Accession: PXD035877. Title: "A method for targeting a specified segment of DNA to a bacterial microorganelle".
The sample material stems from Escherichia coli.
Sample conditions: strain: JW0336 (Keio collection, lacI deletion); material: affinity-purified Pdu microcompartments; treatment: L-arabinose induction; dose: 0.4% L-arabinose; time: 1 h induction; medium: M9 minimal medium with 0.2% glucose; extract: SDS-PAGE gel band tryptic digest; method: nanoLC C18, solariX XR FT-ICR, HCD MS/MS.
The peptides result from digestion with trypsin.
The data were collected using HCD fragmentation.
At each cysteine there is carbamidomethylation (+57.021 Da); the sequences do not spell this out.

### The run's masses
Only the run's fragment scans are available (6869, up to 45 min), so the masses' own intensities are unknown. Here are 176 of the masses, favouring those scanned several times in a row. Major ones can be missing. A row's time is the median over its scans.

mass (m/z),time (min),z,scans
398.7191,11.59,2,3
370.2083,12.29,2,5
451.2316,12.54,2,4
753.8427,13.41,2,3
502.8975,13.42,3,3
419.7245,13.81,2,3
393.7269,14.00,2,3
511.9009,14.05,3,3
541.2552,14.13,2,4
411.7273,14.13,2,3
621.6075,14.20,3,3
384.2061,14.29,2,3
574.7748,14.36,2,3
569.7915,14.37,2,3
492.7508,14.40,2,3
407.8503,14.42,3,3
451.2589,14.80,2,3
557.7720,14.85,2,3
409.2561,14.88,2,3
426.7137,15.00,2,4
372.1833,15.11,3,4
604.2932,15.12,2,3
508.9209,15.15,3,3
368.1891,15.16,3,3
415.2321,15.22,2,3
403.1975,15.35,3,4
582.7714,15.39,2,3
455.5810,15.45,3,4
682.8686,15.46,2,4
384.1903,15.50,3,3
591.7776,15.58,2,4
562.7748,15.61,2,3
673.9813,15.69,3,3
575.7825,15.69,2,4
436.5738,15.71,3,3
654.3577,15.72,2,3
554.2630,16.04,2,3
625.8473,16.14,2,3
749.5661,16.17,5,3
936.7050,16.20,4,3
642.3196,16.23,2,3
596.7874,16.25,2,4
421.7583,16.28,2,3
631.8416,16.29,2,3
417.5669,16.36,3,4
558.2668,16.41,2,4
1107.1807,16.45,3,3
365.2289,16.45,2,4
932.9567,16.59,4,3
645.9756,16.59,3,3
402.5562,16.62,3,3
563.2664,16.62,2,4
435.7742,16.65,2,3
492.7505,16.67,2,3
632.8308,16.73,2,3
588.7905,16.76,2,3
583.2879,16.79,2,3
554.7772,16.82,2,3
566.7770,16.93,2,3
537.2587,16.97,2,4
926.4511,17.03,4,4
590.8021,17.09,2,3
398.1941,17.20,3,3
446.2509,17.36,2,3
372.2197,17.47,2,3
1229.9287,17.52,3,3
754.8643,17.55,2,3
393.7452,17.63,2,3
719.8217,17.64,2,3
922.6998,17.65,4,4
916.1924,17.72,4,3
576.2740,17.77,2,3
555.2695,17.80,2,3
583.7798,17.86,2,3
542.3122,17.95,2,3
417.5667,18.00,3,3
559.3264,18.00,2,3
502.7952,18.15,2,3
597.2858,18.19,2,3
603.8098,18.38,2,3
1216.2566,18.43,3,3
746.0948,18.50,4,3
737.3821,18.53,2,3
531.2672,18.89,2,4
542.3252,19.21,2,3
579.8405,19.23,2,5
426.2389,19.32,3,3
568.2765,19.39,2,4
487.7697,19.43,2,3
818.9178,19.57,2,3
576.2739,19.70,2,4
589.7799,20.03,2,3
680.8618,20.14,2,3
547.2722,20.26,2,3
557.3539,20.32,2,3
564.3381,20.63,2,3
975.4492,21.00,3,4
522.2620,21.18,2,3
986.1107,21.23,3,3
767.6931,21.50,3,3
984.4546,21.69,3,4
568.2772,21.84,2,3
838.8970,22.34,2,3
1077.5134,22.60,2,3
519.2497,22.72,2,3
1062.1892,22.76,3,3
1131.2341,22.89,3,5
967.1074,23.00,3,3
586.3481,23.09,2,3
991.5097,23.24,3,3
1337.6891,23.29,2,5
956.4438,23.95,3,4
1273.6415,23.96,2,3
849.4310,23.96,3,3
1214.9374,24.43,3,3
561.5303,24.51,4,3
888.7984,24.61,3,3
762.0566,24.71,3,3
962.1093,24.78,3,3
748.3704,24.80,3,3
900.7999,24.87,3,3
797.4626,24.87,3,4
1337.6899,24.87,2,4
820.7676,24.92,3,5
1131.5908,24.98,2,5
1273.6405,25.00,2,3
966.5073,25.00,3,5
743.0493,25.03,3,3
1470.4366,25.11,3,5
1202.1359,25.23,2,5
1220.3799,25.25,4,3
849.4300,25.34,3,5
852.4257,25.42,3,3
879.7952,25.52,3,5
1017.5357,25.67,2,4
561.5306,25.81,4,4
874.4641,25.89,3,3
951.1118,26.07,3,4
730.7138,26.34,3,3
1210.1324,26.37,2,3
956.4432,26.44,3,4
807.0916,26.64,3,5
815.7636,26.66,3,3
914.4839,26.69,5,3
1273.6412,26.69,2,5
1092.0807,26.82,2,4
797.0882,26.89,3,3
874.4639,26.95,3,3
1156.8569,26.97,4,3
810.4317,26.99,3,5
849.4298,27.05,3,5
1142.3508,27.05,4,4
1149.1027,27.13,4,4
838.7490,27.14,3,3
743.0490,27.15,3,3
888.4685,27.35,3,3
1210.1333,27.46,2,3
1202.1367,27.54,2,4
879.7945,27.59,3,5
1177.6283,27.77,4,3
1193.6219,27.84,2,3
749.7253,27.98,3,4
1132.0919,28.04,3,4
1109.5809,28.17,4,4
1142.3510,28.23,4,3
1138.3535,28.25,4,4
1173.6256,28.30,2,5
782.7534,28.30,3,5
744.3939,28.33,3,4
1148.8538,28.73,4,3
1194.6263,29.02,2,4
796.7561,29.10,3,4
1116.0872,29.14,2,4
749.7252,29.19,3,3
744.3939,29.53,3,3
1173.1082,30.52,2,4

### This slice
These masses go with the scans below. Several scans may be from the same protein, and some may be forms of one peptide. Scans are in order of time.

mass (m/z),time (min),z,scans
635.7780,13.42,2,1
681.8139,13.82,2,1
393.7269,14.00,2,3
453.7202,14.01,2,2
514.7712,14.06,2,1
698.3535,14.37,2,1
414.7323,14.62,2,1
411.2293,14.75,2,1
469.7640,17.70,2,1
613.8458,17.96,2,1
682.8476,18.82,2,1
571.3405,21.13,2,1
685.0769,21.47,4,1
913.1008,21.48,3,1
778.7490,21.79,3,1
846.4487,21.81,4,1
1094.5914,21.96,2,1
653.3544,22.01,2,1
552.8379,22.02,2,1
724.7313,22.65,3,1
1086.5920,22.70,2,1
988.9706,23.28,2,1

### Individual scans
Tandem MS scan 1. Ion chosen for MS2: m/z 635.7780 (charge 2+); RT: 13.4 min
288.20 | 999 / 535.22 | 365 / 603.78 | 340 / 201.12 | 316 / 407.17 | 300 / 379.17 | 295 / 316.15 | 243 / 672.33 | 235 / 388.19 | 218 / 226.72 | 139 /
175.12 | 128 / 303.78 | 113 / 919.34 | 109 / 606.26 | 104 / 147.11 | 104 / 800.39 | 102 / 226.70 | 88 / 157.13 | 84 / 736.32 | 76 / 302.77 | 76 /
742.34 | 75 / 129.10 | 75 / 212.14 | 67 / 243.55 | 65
Peak assignments:
* 175.12 = y1+ +R
* 288.20 = y2+ +I
* 736.32 = y6+
* 407.17 = b4+
* 535.22 = b5+ +Q
* 606.26 = b6+ +A
* 672.33 = y6-CH4SO+
* 800.39 = y7-CH4SO+
* 379.17 = a4+
* 603.78 = prec-CH4SO++
Proposed sequence: [Gln->pyro-Glu]-QGTHQAM[Oxidation]DDIR, firm

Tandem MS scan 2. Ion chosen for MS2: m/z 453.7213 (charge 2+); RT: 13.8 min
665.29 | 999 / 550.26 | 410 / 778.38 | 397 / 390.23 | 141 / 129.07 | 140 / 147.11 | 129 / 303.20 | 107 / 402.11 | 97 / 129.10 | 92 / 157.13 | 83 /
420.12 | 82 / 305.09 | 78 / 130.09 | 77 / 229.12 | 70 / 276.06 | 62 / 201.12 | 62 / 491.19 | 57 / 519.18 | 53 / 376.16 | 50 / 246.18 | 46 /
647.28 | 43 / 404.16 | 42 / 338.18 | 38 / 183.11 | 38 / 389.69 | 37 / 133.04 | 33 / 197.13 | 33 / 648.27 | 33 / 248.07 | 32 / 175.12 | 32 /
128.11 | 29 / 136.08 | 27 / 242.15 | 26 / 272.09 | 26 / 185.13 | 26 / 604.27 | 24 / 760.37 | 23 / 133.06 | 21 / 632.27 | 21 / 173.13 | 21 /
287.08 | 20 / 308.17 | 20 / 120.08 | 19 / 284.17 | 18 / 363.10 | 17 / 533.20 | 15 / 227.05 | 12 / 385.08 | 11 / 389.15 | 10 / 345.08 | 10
Peak assignments:
* 147.11 = y1+ +K
* 246.18 = y2+ +V
* 303.20 = y3+ +G
* 390.23 = y4+ +S
* 550.26 = y5+ +C
* 665.29 = y6+ +D
* 778.38 = y7+ +L
* 389.69 = y7++
* 129.07 = b2+ +GA
* 242.15 = b3+ +L
* 129.10 = y1-H2O+
* 130.09 = y1-NH3+
* 647.28 = y6-H2O+
* 760.37 = y7-H2O+
* 157.13 = AL-CO internal
* 185.13 = AL internal
* 201.12 = LD-CO internal
* 229.12 = LD internal
* 248.07 = CS internal
* 276.06 = DC internal
* 287.08 = CSG-H2O internal
* 305.09 = CSG internal
* 345.08 = DCS-H2O internal
* 363.10 = DCS internal
* 389.15 = LDC internal
* 404.16 = CSGV internal
* 420.12 = DCSG internal
* 133.04 = immonium C(cam)
Proposed sequence: GALDCSGVK, firm

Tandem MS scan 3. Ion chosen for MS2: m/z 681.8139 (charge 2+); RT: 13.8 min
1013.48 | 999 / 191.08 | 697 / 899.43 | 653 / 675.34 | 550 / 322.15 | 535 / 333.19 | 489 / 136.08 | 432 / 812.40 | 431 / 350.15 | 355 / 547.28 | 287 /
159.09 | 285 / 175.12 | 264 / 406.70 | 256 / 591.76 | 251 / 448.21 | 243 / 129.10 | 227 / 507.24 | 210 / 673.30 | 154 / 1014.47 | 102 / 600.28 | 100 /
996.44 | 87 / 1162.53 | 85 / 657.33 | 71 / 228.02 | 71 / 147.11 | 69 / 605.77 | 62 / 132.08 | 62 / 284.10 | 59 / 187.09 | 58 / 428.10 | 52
Peak assignments:
* 175.12 = y1+ +R
* 333.19 = y3+ +SA
* 448.21 = y4+ +D
* 547.28 = y5+ +V
* 675.34 = y6+ +Q
* 812.40 = y7+ +H
* 406.70 = y7++
* 899.43 = y8+ +S
* 1013.48 = y9+ +N
* 507.24 = y9++
* 600.28 = y10++ +W
* 350.15 = b2+ +YW
* 657.33 = y6-H2O+
* 996.44 = y9-NH3+
* 591.76 = y10-NH3++
* 322.15 = a2+
* 673.30 = prec-NH3++
* 136.08 = immonium Y
* 159.09 = immonium W
Proposed sequence: YWNSHQVDSAR, firm

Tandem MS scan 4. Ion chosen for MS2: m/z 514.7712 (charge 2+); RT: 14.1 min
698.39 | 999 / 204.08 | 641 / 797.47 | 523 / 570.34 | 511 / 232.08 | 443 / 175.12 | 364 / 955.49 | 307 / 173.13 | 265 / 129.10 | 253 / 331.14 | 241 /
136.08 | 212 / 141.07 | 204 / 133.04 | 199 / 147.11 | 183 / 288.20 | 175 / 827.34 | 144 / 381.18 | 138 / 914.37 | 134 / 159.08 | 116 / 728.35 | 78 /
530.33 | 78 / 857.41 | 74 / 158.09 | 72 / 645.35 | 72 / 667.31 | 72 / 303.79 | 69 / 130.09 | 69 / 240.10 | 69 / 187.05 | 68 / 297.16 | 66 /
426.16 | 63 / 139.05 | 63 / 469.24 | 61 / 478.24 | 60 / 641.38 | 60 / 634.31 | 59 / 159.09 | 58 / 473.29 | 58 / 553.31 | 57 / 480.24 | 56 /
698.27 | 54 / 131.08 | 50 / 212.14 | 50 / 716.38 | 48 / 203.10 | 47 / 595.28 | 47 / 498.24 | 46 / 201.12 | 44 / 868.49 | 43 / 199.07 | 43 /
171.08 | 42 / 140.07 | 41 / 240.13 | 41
Peak assignments:
* 175.12 = y1+ +R
* 473.29 = y4+ +AQV
* 570.34 = y5+ +P
* 641.38 = y6+ +A
* 698.39 = y7+ +G
* 797.47 = y8+ +V
* 868.49 = y9+ +A
* 232.08 = b2+ +CA
* 331.14 = b3+ +V
* 158.09 = y1-NH3+
* 553.31 = y5-NH3+
* 133.04 = a1+
* 204.08 = a2+
* 240.13 = APA internal
* 297.16 = PAQ internal
Proposed sequence: CAVGAPAQVR, firm

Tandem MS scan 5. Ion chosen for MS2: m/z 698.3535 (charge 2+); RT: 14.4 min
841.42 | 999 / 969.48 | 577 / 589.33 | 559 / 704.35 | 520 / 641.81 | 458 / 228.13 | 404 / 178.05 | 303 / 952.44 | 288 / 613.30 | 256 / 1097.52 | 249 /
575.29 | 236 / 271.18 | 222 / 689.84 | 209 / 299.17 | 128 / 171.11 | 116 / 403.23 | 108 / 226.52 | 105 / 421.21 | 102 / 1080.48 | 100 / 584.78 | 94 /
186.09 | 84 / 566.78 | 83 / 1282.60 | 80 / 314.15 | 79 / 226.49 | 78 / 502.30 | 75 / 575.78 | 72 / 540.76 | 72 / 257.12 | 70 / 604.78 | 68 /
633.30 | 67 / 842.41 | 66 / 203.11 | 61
Peak assignments:
* 403.23 = y3+ +RLD
* 502.30 = y4+ +V
* 589.33 = y5+ +S
* 704.35 = y6+ +D
* 841.42 = y7+ +H
* 421.21 = y7++
* 969.48 = y8+ +Q
* 1097.52 = y9+ +Q
* 584.78 = y10++ +A
* 613.30 = y11++ +G
* 1282.60 = y12+ +G
* 641.81 = y12++
* 171.11 = b2+ +LG
* 228.13 = b3+ +G
* 299.17 = b4+ +A
* 575.29 = b11++
* 952.44 = y8-NH3+
* 540.76 = y9-NH3++
* 575.78 = y10-H2O++
* 604.78 = y11-NH3++
* 633.30 = y12-NH3++
* 566.78 = b11-NH3++
* 271.18 = a4+
* 689.84 = prec-NH3++
* 186.09 = GGA internal
* 257.12 = QQ internal
* 314.15 = GGAQ internal
Proposed sequence: LGGAQQHDSVRLD, firm

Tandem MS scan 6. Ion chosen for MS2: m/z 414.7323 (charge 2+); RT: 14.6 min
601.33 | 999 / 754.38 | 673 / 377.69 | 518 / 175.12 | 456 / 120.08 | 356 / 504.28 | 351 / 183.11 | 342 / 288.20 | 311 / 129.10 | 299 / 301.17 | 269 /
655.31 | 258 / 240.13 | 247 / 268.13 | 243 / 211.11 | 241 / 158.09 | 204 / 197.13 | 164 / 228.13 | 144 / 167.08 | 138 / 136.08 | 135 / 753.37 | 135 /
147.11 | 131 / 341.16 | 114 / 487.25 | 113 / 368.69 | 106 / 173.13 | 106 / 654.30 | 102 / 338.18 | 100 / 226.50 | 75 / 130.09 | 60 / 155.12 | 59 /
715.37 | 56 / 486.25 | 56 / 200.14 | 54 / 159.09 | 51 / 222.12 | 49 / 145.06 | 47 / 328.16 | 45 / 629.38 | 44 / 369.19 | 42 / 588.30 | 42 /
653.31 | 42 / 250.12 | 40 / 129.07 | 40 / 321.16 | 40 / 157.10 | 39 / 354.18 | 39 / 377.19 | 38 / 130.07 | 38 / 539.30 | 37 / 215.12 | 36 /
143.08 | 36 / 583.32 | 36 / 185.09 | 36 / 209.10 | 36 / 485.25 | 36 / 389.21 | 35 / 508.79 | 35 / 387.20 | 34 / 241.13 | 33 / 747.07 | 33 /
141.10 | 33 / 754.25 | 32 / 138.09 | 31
Peak assignments:
* 175.12 = y1+ +R
* 288.20 = y2+ +I
* 504.28 = y4+ +SE
* 601.33 = y5+ +P
* 301.17 = y5++
* 715.37 = y6+ +N
* 228.13 = b2+ +LN
* 158.09 = y1-NH3+
* 487.25 = y4-NH3+
* 583.32 = y5-H2O+
* 211.11 = b2-NH3+
* 200.14 = a2+
Proposed sequence: LNPSEIR, good

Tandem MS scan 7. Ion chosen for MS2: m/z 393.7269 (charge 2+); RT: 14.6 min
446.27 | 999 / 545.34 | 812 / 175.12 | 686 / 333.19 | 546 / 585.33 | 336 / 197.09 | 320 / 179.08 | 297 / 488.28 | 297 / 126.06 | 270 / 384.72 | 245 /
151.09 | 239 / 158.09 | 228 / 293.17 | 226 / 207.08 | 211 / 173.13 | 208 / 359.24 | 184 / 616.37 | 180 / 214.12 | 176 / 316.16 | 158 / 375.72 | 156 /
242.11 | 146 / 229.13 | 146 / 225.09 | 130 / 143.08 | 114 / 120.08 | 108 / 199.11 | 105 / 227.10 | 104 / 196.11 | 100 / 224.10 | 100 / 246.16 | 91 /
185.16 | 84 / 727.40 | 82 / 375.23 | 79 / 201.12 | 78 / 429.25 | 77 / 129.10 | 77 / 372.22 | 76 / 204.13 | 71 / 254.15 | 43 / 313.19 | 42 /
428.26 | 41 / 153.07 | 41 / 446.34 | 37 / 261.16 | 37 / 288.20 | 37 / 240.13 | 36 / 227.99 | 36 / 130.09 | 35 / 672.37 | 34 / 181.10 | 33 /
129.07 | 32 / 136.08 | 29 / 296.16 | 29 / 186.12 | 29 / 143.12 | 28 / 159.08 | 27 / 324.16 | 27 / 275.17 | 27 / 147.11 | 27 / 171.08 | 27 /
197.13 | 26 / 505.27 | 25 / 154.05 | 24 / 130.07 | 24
Peak assignments:
* 175.12 = y1+ +R
* 288.20 = y2+ +I
* 545.34 = y4+ +KE
* 616.37 = y5+ +A
* 171.08 = b2+ +[Acetyl]-AG
* 242.11 = b3+ +A
* 158.09 = y1-NH3+
* 153.07 = b2-H2O+
* 224.10 = b3-H2O+
* 143.08 = a2+
* 214.12 = a3+
* 384.72 = prec-H2O++
Proposed sequence: [Acetyl]-AGAKEIR, tentative; alternatively LGGAEIAR, speculative
The fragments do not clearly separate these candidates.

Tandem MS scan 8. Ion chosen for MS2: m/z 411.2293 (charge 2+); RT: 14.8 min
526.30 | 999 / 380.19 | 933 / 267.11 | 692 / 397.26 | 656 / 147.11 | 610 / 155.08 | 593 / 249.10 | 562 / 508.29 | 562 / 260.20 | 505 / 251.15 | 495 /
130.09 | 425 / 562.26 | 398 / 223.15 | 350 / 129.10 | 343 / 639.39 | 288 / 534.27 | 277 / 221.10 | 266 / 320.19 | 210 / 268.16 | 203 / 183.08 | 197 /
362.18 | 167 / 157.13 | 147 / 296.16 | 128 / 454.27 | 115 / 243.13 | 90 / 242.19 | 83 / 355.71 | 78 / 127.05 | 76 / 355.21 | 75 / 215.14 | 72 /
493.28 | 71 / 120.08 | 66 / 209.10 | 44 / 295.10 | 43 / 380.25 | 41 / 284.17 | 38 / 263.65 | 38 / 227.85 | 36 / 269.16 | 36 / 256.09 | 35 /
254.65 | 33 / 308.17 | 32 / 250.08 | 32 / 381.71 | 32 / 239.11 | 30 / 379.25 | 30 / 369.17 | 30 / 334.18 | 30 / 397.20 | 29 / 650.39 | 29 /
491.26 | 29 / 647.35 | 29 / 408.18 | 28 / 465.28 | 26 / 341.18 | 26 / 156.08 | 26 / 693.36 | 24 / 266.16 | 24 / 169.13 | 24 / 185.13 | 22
Peak assignments:
* 147.11 = y1+ +K
* 260.20 = y2+ +I
* 397.26 = y3+ +H
* 526.30 = y4+ +E
* 263.65 = y4++
* 639.39 = y5+ +I
* 320.19 = y5++
* 355.71 = y6++ +A
* 183.08 = b2+ +[Gln->pyro-Glu]-QA
* 296.16 = b3+ +I
* 562.26 = b5+ +EH
* 129.10 = y1-H2O+
* 130.09 = y1-NH3+
* 242.19 = y2-H2O+
* 379.25 = y3-H2O+
* 508.29 = y4-H2O+
* 254.65 = y4-H2O++
* 155.08 = a2+
* 268.16 = a3+
* 534.27 = a5+
* 157.13 = AI-CO internal
* 185.13 = AI internal
* 215.14 = IE-CO internal
* 223.15 = HI-CO internal
* 239.11 = EH-CO internal
* 243.13 = IE internal
* 249.10 = EH-H2O internal
* 251.15 = HI internal
* 267.11 = EH internal
* 362.18 = IEH-H2O internal
* 380.19 = IEH internal
* 493.28 = IEHI internal
Proposed sequence: [Gln->pyro-Glu]-QAIEHIK, firm

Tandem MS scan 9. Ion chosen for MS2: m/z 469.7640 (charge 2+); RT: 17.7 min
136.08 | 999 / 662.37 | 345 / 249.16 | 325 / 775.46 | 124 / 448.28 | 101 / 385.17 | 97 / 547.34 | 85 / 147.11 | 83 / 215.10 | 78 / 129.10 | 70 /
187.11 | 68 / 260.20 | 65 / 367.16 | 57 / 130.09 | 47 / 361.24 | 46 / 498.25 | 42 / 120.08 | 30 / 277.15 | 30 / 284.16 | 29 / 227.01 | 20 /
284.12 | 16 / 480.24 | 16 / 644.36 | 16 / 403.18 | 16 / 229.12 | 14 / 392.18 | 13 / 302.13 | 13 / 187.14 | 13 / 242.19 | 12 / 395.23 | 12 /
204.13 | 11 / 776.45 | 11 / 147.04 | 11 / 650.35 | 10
Peak assignments:
* 147.11 = y1+ +K
* 260.20 = y2+ +L
* 361.24 = y3+ +T
* 448.28 = y4+ +S
* 547.34 = y5+ +V
* 662.37 = y6+ +D
* 775.46 = y7+ +L
* 277.15 = b2+ +YL
* 392.18 = b3+ +D
* 129.10 = y1-H2O+
* 130.09 = y1-NH3+
* 242.19 = y2-H2O+
* 644.36 = y6-H2O+
* 249.16 = a2+
* 187.11 = VS internal
* 215.10 = DV internal
* 229.12 = LD internal
* 284.12 = DVS-H2O internal
* 302.13 = DVS internal
* 403.18 = DVST internal
* 136.08 = immonium Y
Proposed sequence: YLDVSTLK, firm

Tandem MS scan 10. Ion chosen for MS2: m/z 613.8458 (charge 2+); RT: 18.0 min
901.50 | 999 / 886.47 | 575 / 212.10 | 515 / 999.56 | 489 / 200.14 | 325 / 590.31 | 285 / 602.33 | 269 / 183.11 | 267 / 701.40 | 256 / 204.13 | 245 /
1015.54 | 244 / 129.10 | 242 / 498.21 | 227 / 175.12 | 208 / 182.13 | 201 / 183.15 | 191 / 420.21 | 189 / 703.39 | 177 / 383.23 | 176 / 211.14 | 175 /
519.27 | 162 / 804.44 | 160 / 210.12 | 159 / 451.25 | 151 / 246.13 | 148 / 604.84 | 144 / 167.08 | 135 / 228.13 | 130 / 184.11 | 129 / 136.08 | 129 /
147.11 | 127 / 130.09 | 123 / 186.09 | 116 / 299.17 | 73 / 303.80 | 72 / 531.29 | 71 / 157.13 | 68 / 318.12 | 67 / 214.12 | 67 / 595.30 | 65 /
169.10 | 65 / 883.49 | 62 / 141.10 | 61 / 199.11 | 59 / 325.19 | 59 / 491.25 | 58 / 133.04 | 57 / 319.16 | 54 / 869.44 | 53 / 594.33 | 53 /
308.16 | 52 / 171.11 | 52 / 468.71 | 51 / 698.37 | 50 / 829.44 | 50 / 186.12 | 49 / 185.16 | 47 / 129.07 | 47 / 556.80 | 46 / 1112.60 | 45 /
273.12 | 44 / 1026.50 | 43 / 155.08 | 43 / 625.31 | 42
Peak assignments:
* 147.11 = y1+ +K
* 204.13 = y2+ +G
* 319.16 = y3+ +D
* 420.21 = y4+ +T
* 519.27 = y5+ +V
* 590.31 = y6+ +A
* 703.39 = y7+ +L
* 804.44 = y8+ +T
* 901.50 = y9+ +P
* 451.25 = y9++
* 1015.54 = y10+ +N
* 1112.60 = y11+ +P
* 556.80 = y11++
* 211.14 = b2+ +LP
* 325.19 = b3+ +N
* 129.10 = y1-H2O+
* 130.09 = y1-NH3+
* 186.12 = y2-H2O+
* 883.49 = y9-H2O+
* 308.16 = b3-NH3+
* 183.15 = a2+
* 604.84 = prec-NH3++
* 383.23 = PTLA internal
* 594.33 = PNPTLA internal
Proposed sequence: LPNPTLAVTDGK at M+1, good

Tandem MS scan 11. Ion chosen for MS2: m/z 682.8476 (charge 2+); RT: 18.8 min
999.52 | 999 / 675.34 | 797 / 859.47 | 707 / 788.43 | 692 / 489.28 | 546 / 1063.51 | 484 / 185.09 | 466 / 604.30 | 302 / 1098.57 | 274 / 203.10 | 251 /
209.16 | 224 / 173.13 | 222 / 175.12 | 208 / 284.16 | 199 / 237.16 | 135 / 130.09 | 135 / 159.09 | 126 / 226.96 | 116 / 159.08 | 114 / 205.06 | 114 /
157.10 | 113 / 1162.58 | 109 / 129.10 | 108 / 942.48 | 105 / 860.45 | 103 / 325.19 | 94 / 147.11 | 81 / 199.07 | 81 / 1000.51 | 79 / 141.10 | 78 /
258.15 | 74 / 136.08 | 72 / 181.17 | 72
Peak assignments:
* 175.12 = y1+ +R
* 489.28 = y4+ +SLN
* 604.30 = y5+ +D
* 675.34 = y6+ +A
* 788.43 = y7+ +L
* 859.47 = y8+ +A
* 1063.51 = y10+ +GM[Oxidation]
* 1162.58 = y11+ +V
* 203.10 = b2+ +TT
* 999.52 = y10-CH4SO+
* 185.09 = b2-H2O+
* 284.16 = b3-H2O+
* 129.10 = VG-CO internal
* 157.10 = VG internal
* 205.06 = GM[Oxidation] internal
* 258.15 = TVG internal
Proposed sequence: TTVGM[Oxidation]ALADSLNR, firm

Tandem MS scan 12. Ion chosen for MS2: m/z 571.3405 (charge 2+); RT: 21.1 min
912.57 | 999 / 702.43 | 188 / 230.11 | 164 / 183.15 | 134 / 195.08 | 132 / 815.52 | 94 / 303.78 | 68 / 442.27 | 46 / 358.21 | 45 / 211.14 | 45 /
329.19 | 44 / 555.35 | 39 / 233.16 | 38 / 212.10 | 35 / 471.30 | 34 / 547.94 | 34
Peak assignments:
* 329.19 = y3+ +GPR
* 442.27 = y4+ +I
* 555.35 = y5+ +L
* 702.43 = y6+ +F
* 815.52 = y7+ +L
* 912.57 = y8+ +P
* 230.11 = b2+ +TQ
* 212.10 = b2-H2O+
* 183.15 = PL-CO internal
* 211.14 = PL internal
* 358.21 = PLF internal
* 471.30 = PLFL internal
Proposed sequence: TQPLFLIGPR, firm

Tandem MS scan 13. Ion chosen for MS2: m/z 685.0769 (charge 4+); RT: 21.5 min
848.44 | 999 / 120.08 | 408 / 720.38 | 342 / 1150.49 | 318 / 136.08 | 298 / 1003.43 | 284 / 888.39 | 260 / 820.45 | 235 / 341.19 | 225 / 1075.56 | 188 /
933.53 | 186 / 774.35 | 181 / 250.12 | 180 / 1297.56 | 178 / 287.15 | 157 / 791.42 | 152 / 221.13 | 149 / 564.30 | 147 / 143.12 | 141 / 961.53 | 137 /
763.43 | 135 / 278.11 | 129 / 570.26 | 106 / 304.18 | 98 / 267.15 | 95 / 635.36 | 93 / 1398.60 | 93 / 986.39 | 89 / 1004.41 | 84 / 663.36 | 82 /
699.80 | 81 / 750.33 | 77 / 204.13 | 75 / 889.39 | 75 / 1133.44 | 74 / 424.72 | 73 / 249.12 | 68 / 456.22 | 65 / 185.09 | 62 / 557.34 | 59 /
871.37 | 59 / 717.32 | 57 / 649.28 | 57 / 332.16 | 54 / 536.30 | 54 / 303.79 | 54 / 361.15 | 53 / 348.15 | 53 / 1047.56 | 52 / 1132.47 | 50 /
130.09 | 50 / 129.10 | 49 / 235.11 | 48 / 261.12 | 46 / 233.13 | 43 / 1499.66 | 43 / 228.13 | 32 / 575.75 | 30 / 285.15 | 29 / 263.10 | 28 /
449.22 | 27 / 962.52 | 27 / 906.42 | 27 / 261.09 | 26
Peak assignments:
* 204.13 = y2+ +GK
* 341.19 = y3+ +H
* 456.22 = y4+ +D
* 570.26 = y5+ +N
* 717.32 = y6+ +F
* 774.35 = y7+ +G
* 888.39 = y8+ +N
* 1003.43 = y9+ +D
* 1150.49 = y10+ +F
* 575.75 = y10++
* 1297.56 = y11+ +F
* 649.28 = y11++
* 1398.60 = y12+ +T
* 699.80 = y12++
* 1499.66 = y13+ +T
* 750.33 = y13++
* 304.18 = b2+ +FR
* 564.30 = b4+ +PY
* 663.36 = b5+ +V
* 720.38 = b6+ +G
* 791.42 = b7+ +A
* 848.44 = b8+ +G
* 424.72 = b8++
* 961.53 = b9+ +I
* 1075.56 = b10+ +N
* 129.10 = y1-H2O+
* 130.09 = y1-NH3+
* 871.37 = y8-NH3+
* 986.39 = y9-NH3+
* 1132.47 = y10-H2O+
* 287.15 = b2-NH3+
* 536.30 = a4+
* 763.43 = a7+
* 820.45 = a8+
* 933.53 = a9+
* 221.13 = TF-CO internal
* 228.13 = IN internal
* 233.13 = PY-CO internal
* 235.11 = FD-CO internal
* 249.12 = TF internal
* 250.12 = NY-CO internal
* 261.12 = PY internal
* 263.10 = FD internal
* 278.11 = NY internal
* 285.15 = GIN internal
* 120.08 = immonium F
* 136.08 = immonium Y
Proposed sequence: FRPYVGAGINYTTFFDNGFNDHGK, firm

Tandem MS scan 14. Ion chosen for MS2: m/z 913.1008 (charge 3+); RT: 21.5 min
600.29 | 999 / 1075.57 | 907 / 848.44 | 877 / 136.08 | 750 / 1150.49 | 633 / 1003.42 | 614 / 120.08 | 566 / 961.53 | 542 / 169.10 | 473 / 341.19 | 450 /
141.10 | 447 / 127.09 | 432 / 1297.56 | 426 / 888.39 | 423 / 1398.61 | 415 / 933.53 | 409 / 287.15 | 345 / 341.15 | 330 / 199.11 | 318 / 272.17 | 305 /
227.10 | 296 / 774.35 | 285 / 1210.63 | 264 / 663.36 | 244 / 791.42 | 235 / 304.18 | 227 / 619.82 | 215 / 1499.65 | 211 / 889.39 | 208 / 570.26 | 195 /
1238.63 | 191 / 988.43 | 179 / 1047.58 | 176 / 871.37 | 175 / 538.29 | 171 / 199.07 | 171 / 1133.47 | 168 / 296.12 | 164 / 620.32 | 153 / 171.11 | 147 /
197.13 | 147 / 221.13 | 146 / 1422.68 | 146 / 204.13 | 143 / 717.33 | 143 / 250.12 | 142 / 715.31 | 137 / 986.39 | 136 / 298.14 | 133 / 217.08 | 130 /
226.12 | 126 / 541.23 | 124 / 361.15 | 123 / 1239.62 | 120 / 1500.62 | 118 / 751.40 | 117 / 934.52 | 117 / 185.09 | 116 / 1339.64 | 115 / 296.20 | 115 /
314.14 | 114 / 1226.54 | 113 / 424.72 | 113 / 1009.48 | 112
Same neutral mass as scan 13, in a different charge state and at about the same time. The peaks in common include that scan's y6+, y7+, y8+, y9+, y10+, y11+, y12+ and y13+.
Peak assignments:
* 204.13 = y2+ +GK
* 341.19 = y3+ +H
* 570.26 = y5+ +ND
* 717.33 = y6+ +F
* 774.35 = y7+ +G
* 888.39 = y8+ +N
* 1003.42 = y9+ +D
* 1150.49 = y10+ +F
* 1297.56 = y11+ +F
* 1398.61 = y12+ +T
* 1499.65 = y13+ +T
* 304.18 = b2+ +FR
* 663.36 = b5+ +PYV
* 791.42 = b7+ +GA
* 848.44 = b8+ +G
* 424.72 = b8++
* 961.53 = b9+ +I
* 1075.57 = b10+ +N
* 538.29 = b10++
* 1238.63 = b11+ +Y
* 619.82 = b11++
* 871.37 = y8-NH3+
* 986.39 = y9-NH3+
* 1133.47 = y10-NH3+
* 287.15 = b2-NH3+
* 933.53 = a9+
* 1047.58 = a10+
* 1210.63 = a11+
* 171.11 = GI internal
* 120.08 = immonium F
* 136.08 = immonium Y
Proposed sequence: FRPYVGAGINYTTFFDNGFNDHGK, firm

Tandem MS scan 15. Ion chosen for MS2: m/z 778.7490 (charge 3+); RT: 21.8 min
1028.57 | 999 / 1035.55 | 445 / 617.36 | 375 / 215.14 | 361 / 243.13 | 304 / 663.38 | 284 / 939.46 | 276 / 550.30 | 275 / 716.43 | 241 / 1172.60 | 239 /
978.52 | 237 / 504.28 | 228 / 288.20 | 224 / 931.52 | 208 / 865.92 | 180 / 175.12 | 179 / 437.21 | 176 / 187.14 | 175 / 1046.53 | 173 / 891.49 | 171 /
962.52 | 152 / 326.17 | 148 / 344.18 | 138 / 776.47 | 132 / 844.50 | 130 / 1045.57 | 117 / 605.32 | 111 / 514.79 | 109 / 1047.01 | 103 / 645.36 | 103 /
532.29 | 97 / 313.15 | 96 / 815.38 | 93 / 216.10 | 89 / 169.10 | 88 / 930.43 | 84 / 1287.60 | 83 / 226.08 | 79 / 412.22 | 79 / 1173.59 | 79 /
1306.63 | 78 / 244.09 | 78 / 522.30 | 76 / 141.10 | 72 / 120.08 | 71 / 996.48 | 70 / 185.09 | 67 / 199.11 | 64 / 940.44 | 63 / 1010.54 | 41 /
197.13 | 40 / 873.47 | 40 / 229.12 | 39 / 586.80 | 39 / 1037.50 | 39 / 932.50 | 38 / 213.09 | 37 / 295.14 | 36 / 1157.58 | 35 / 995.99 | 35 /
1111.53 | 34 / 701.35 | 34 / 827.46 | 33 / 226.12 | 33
Peak assignments:
* 175.12 = y1+ +R
* 288.20 = y2+ +I
* 504.28 = y4+ +SE
* 617.36 = y5+ +I
* 716.43 = y6+ +V
* 931.52 = y8+ +SQ
* 1028.57 = y9+ +P
* 514.79 = y9++
* 229.12 = b2+ +EV
* 437.21 = b4+ +AH
* 550.30 = b5+ +I
* 663.38 = b6+ +I
* 776.47 = b7+ +I
* 891.49 = b8+ +D
* 962.52 = b9+ +A
* 532.29 = b10++ +T
* 827.46 = y7-NH3+
* 1045.57 = b10-H2O+
* 522.30 = a5+
* 185.09 = PS internal
* 215.14 = EI-CO internal
* 216.10 = TN internal
* 226.08 = NE-H2O internal
* 243.13 = EI internal
* 244.09 = NE internal
* 295.14 = PSQ-H2O internal
* 313.15 = PSQ internal
* 412.22 = PSQV internal
Proposed sequence: EVAHIIIDATNEPSQVISEIR, firm

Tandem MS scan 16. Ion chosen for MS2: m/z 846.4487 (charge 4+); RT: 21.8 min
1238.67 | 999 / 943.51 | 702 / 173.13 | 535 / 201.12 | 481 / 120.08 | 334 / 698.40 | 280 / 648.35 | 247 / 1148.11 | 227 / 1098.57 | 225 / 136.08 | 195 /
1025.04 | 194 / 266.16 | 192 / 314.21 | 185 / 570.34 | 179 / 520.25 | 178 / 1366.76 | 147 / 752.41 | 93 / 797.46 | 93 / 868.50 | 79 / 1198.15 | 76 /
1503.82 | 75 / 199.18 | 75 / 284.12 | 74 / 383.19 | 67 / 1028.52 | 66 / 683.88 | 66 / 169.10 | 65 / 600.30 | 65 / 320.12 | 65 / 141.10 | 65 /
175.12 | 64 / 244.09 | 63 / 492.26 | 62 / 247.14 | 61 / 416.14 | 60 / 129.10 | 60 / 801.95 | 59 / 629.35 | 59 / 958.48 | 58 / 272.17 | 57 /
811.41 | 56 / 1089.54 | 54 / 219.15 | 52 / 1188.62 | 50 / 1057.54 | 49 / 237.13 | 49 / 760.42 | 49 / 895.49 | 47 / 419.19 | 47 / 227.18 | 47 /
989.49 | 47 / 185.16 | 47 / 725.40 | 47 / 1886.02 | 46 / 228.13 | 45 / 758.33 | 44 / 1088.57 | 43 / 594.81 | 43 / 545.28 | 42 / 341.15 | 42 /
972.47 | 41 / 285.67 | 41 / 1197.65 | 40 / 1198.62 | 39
Compared with scan 4, this peptide measures about 2354.24 Da heavier. Recurring here: that scan's y1+, y5+, y7+, y8+ and y9+.
Peak assignments:
* 175.12 = y1+ +R
* 570.34 = y5+
* 285.67 = y5++
* 698.40 = y7+ +GA
* 797.46 = y8+ +V
* 868.50 = y9+ +A
* 1028.52 = y10+ +C
* 1238.67 = y12+ +PL
* 1366.76 = y13+ +K
* 683.88 = y13++
* 1503.82 = y14+ +H
* 752.41 = y14++
* 801.95 = y15++ +V
* 1886.02 = y18+ +PGE
* 943.51 = y18++
* 629.35 = y18+++
* 1025.04 = y19++ +Y
* 1098.57 = y20++ +F
* 1148.11 = y21++ +V
* 1197.65 = y22++ +V
* 201.12 = b2+ +TV
* 314.21 = b3+ +I
* 989.49 = b9+
* 1088.57 = b10+ +V
* 972.47 = b9-NH3+
* 173.13 = a2+
* 141.10 = AP-CO internal
* 169.10 = AP internal
* 199.18 = IL-CO internal
* 219.15 = FV-CO internal
* 227.18 = IL internal
* 228.13 = LN internal
* 237.13 = VH internal
* 244.09 = NE internal
* 247.14 = FV internal
* 266.16 = HK internal
* 284.12 = PGE internal
* 320.12 = GDF internal
* 383.19 = PGEV internal
* 416.14 = NEGD internal
* 419.19 = GDFV internal
* 520.25 = PGEVH internal
* 648.35 = PGEVHK internal
* 120.08 = immonium F
* 136.08 = immonium Y
* 1198.15 = y22++ iso1
Proposed sequence: TVILNEGDFVVFYPGEVHKPLCAVGAPAQVR, firm

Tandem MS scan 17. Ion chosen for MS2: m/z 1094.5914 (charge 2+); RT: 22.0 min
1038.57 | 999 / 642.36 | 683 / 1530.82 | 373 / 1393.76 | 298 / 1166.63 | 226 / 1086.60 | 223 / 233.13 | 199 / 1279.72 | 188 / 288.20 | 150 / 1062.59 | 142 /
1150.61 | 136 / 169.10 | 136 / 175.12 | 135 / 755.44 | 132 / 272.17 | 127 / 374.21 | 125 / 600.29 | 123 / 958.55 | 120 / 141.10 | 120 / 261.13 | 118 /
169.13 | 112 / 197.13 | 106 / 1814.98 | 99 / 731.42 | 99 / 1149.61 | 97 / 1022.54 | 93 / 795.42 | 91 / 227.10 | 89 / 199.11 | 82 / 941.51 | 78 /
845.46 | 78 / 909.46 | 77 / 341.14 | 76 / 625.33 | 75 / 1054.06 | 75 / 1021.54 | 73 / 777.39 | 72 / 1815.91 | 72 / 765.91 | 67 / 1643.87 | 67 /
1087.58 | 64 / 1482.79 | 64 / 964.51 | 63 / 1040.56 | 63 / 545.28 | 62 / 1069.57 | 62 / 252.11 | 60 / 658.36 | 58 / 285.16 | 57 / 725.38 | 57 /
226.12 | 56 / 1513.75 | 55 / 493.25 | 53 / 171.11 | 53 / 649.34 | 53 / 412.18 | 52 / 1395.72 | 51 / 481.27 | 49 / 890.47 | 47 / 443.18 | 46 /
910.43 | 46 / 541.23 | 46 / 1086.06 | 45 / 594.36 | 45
Peak assignments:
* 175.12 = y1+ +R
* 288.20 = y2+ +L
* 642.36 = y5+ +PQE
* 755.44 = y6+ +L
* 941.51 = y7+ +W
* 1038.57 = y8+ +P
* 1166.63 = y9+ +Q
* 1279.72 = y10+ +L
* 1393.76 = y11+ +N
* 1530.82 = y12+ +H
* 765.91 = y12++
* 1814.98 = y15+ +GNI
* 261.13 = b2+ +M[Oxidation]I
* 374.21 = b3+ +I
* 545.28 = b5+ +GN
* 658.36 = b6+ +I
* 795.42 = b7+ +H
* 909.46 = b8+ +N
* 1022.54 = b9+ +L
* 1150.61 = b10+ +Q
* 1643.87 = b14+
* 625.33 = y5-NH3+
* 1021.54 = y8-NH3+
* 1149.61 = y9-NH3+
* 197.13 = b2-CH4SO+
* 481.27 = b5-CH4SO+
* 594.36 = b6-CH4SO+
* 731.42 = b7-CH4SO+
* 845.46 = b8-CH4SO+
* 958.55 = b9-CH4SO+
* 1086.60 = b10-CH4SO+
* 233.13 = a2+
* 1062.59 = prec-CH4SO++
* 1086.06 = prec-NH3++
* 171.11 = IG internal
* 226.12 = QP internal
* 252.11 = HN internal
* 285.16 = IGN internal
* 493.25 = HNLQ internal
Proposed sequence: M[Oxidation]IIGNIHNLQPWLPQELR, firm

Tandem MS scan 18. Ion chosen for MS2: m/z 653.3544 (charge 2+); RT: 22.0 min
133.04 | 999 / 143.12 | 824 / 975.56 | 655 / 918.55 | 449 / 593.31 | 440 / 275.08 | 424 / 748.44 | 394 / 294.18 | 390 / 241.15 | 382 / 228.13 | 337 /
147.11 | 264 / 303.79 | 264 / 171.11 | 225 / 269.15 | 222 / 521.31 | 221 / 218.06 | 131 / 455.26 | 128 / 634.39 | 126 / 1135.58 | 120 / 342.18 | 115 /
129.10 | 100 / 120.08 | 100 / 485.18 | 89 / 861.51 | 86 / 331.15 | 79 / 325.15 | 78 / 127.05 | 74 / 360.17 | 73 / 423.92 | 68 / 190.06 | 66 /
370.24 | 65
Peak assignments:
* 147.11 = y1+ +K
* 294.18 = y2+ +F
* 521.31 = y4+ +NL
* 634.39 = y5+ +I
* 748.44 = y6+ +N
* 861.51 = y7+ +L
* 918.55 = y8+ +G
* 975.56 = y9+ +G
* 1135.58 = y10+ +C
* 171.11 = b2+ +GL
* 331.15 = b3+ +C
* 129.10 = y1-H2O+
* 143.12 = a2+
* 190.06 = CG-CO internal
* 218.06 = CG internal
* 228.13 = LN internal
* 275.08 = CGG internal
* 342.18 = NIN internal
* 455.26 = LNIN internal
* 120.08 = immonium F
* 133.04 = immonium C(cam)
Proposed sequence: GLCGGLNINLFK, firm

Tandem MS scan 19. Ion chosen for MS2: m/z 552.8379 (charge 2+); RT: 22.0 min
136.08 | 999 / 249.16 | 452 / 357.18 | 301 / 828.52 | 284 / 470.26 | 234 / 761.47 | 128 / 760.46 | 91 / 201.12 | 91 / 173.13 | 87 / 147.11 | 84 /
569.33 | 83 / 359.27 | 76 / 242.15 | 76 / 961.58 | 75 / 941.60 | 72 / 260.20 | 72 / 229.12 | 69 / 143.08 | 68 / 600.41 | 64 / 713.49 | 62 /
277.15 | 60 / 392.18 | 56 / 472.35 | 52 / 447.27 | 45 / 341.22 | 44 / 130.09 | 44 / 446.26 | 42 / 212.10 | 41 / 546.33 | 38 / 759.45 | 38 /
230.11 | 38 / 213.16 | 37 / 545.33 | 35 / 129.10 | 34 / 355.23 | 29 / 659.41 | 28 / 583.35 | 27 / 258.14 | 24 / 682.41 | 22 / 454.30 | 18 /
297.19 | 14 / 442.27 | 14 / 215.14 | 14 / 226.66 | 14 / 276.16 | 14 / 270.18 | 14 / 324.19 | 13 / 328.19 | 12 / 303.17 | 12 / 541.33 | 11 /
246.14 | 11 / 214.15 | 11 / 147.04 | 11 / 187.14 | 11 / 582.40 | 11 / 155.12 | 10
Peak assignments:
* 147.11 = y1+ +K
* 260.20 = y2+ +L
* 359.27 = y3+ +V
* 472.35 = y4+ +I
* 600.41 = y5+ +Q
* 713.49 = y6+ +I
* 828.52 = y7+ +D
* 941.60 = y8+ +L
* 277.15 = b2+ +YL
* 392.18 = b3+ +D
* 129.10 = y1-H2O+
* 130.09 = y1-NH3+
* 249.16 = a2+
* 201.12 = LD-CO internal
* 213.16 = IV internal
* 214.15 = IQ-CO internal
* 229.12 = LD internal
* 242.15 = IQ internal
* 341.22 = QIV internal
* 355.23 = IQI internal
* 357.18 = DIQ internal
* 454.30 = IQIV internal
* 470.26 = LDIQ internal
* 136.08 = immonium Y
Proposed sequence: YLDIQIVLK, firm

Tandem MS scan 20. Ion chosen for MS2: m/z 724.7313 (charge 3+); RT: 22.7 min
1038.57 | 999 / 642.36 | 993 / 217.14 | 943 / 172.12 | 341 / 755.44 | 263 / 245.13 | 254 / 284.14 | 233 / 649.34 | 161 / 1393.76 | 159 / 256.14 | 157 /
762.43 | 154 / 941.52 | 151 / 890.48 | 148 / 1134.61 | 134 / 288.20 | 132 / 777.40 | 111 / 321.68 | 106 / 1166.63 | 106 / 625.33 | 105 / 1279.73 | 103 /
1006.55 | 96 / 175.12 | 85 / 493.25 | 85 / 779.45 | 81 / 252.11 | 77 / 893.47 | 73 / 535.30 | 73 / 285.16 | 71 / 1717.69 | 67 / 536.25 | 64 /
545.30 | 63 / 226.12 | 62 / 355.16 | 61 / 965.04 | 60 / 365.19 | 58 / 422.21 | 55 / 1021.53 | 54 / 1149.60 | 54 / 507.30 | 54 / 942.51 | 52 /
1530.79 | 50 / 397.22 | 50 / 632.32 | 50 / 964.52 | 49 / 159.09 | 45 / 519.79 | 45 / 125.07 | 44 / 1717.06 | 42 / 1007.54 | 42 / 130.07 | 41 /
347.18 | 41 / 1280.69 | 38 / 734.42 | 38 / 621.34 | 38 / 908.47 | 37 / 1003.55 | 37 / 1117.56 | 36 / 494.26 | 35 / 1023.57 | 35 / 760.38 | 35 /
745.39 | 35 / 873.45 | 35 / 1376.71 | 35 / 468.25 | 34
Against scan 17, this peptide measures about 16.00 Da lighter. Recurring here: that scan's y1+, y2+, y6+, y7+, y8+, y9+, y10+ and y11+. Moved by the same mass: scan 17's b2+ to 245.13, b6+ to 642.36, b8+ to 893.47, b9+ to 1006.55, b10+ to 1134.61.
Peak assignments:
* 175.12 = y1+ +R
* 288.20 = y2+ +L
* 545.30 = y4+ +QE
* 321.68 = y5++ +P
* 755.44 = y6+ +L
* 941.52 = y7+ +W
* 1038.57 = y8+ +P
* 519.79 = y8++
* 1166.63 = y9+ +Q
* 1279.73 = y10+ +L
* 1393.76 = y11+ +N
* 964.52 = y16++
* 245.13 = b2+ +MI
* 642.36 = b6+
* 893.47 = b8+ +HN
* 1006.55 = b9+ +L
* 1134.61 = b10+ +Q
* 1149.60 = y9-NH3+
* 1376.71 = y11-NH3+
* 397.22 = b4-H2O+
* 625.33 = b6-NH3+
* 217.14 = a2+
* 226.12 = QP internal
* 252.11 = HN internal
* 256.14 = PW-CO internal
* 284.14 = PW internal
* 285.16 = IGN internal
* 355.16 = PQE internal
* 365.19 = NIH internal
* 422.21 = GNIH internal
* 468.25 = LPQE internal
* 493.25 = HNLQ internal
* 159.09 = immonium W
Proposed sequence: MIIGNIHNLQPWLPQELR, firm

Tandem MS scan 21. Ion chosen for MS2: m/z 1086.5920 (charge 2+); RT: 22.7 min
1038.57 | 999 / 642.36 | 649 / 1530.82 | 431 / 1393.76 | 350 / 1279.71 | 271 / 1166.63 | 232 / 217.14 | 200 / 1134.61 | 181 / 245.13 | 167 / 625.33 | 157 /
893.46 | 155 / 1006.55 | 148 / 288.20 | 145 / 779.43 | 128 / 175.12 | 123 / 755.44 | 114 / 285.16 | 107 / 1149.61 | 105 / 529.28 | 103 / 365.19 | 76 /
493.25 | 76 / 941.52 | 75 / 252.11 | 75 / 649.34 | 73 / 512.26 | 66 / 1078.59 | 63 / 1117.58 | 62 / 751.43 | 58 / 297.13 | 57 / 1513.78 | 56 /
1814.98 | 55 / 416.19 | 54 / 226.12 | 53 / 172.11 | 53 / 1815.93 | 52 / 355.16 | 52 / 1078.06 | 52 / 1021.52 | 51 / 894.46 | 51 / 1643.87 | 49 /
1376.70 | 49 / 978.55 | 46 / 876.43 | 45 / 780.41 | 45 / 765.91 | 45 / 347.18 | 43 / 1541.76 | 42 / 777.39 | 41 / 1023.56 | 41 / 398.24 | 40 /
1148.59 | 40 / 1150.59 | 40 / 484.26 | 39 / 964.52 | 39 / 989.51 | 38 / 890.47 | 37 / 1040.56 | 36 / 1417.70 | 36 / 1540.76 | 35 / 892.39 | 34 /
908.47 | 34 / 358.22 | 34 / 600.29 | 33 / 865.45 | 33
Same neutral mass as scan 20, at another charge and at about the same time. Shared peaks include scan 20's y2+, y6+, y7+, y8+, y9+, y10+, y11+ and y16++.
Peak assignments:
* 175.12 = y1+ +R
* 288.20 = y2+ +L
* 755.44 = y6+
* 941.52 = y7+ +W
* 1038.57 = y8+ +P
* 1166.63 = y9+ +Q
* 1279.71 = y10+ +L
* 1393.76 = y11+ +N
* 1814.98 = y15+
* 964.52 = y16++ +I
* 245.13 = b2+ +MI
* 358.22 = b3+ +I
* 529.28 = b5+ +GN
* 779.43 = b7+ +IH
* 893.46 = b8+ +N
* 1006.55 = b9+ +L
* 1134.61 = b10+ +Q
* 1530.82 = b13+ +PWL
* 1149.61 = y9-NH3+
* 512.26 = b5-NH3+
* 625.33 = b6-NH3+
* 1117.58 = b10-NH3+
* 217.14 = a2+
* 751.43 = a7+
* 226.12 = QP internal
* 252.11 = HN internal
* 285.16 = IGN internal
* 355.16 = PQE internal
* 365.19 = NIH internal
* 398.24 = IIGN internal
* 493.25 = HNLQ internal
Proposed sequence: MIIGNIHNLQPWLPQELR, firm

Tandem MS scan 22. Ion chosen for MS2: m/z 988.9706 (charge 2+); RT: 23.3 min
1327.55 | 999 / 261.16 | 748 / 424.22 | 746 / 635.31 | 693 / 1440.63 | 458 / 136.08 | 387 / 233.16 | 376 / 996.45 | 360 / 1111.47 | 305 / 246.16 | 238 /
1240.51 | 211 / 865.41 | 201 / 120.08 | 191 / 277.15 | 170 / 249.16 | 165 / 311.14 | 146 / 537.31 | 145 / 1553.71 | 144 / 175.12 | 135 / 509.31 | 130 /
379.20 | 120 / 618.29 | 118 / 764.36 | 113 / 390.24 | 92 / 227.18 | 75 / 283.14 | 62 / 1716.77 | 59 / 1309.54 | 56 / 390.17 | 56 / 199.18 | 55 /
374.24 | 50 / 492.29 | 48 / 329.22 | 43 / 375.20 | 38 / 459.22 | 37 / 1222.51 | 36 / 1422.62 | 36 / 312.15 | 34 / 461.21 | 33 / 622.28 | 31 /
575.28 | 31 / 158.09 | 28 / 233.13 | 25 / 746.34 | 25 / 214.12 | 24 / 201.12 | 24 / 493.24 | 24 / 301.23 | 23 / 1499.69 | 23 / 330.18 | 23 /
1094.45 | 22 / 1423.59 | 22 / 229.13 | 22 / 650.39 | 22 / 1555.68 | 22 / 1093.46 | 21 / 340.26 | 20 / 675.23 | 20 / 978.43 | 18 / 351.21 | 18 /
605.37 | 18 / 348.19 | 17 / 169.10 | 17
Peak assignments:
* 175.12 = y1+ +R
* 246.16 = y2+ +A
* 375.20 = y3+ +E
* 635.31 = y5+ +PY
* 764.36 = y6+ +E
* 865.41 = y7+ +T
* 996.45 = y8+ +M
* 1111.47 = y9+ +D
* 1240.51 = y10+ +E
* 1327.55 = y11+ +S
* 1440.63 = y12+ +I
* 1553.71 = y13+ +L
* 1716.77 = y14+ +Y
* 261.16 = b2+ +LF
* 424.22 = b3+ +Y
* 537.31 = b4+ +L
* 650.39 = b5+ +I
* 158.09 = y1-NH3+
* 229.13 = y2-NH3+
* 618.29 = y5-NH3+
* 978.43 = y8-H2O+
* 1093.46 = y9-H2O+
* 1094.45 = y9-NH3+
* 1222.51 = y10-H2O+
* 1309.54 = y11-H2O+
* 1422.62 = y12-H2O+
* 1423.59 = y12-NH3+
* 233.16 = a2+
* 509.31 = a4+
* 199.18 = LI-CO internal
* 201.12 = IS internal
* 227.18 = LI internal
* 249.16 = YL-CO internal
* 277.15 = YL internal
* 283.14 = FY-CO internal
* 311.14 = FY internal
* 390.24 = YLI internal
* 461.21 = PYEA internal
* 120.08 = immonium F
* 136.08 = immonium Y
Proposed sequence: LFYLISEDMTEPYEAR, firm

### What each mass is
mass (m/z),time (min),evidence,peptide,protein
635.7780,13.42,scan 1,[Gln->pyro-Glu]-QGTHQAM[Oxidation]DDIR,orn
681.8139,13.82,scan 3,YWNSHQVDSAR,yfgM
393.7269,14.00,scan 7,[Acetyl]-AGAKEIR (only a guess),"atpG, if the peptide is right"
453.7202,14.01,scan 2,GALDCSGVK,rpsL
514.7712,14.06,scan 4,CAVGAPAQVR,tabA
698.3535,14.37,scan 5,LGGAQQHDSVRLD,ompW
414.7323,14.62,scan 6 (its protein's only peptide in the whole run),LNPSEIR,tsaC (rests on one peptide)
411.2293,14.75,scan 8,[Gln->pyro-Glu]-QAIEHIK,tabA
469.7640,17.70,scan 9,YLDVSTLK,orn
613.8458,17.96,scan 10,LPNPTLAVTDGK at M+1,-
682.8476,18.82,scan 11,TTVGM[Oxidation]ALADSLNR,aroL
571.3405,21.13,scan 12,TQPLFLIGPR,aroL
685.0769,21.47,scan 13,FRPYVGAGINYTTFFDNGFNDHGK,ompW
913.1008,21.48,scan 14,FRPYVGAGINYTTFFDNGFNDHGK,ompW
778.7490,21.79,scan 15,EVAHIIIDATNEPSQVISEIR,aroL
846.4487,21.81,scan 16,TVILNEGDFVVFYPGEVHKPLCAVGAPAQVR,tabA
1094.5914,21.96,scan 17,M[Oxidation]IIGNIHNLQPWLPQELR,tabA
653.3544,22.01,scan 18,GLCGGLNINLFK,atpG
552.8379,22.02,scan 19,YLDIQIVLK,tabA
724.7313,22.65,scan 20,MIIGNIHNLQPWLPQELR,tabA
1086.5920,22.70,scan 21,MIIGNIHNLQPWLPQELR,tabA
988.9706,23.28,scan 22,LFYLISEDMTEPYEAR,tabA

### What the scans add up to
- Scans 1 and 9: 2 peptides of Oligoribonuclease (orn, Q8XDP0). These scans cover residues 131-138 and 155-165 of its 181 residues.
- Scans 4, 8, 16, 17, 19, 20, 21 and 22: 6 peptides of Toxin-antitoxin biofilm protein TabA (tabA, P0AF96). These scans cover residues 1-25, 44-59, 67-75 and 111-141 of its 150 residues.
- Scans 5, 13 and 14: 2 peptides of Outer membrane protein W (ompW, P0A915). These scans cover residues 117-140 and 188-200 of its 212 residues.
- Scans 11, 12 and 15: 3 peptides of Shikimate kinase 2 (aroL, P0A6E3). These scans cover residues 2-11, 16-28 and 145-165 of its 174 residues.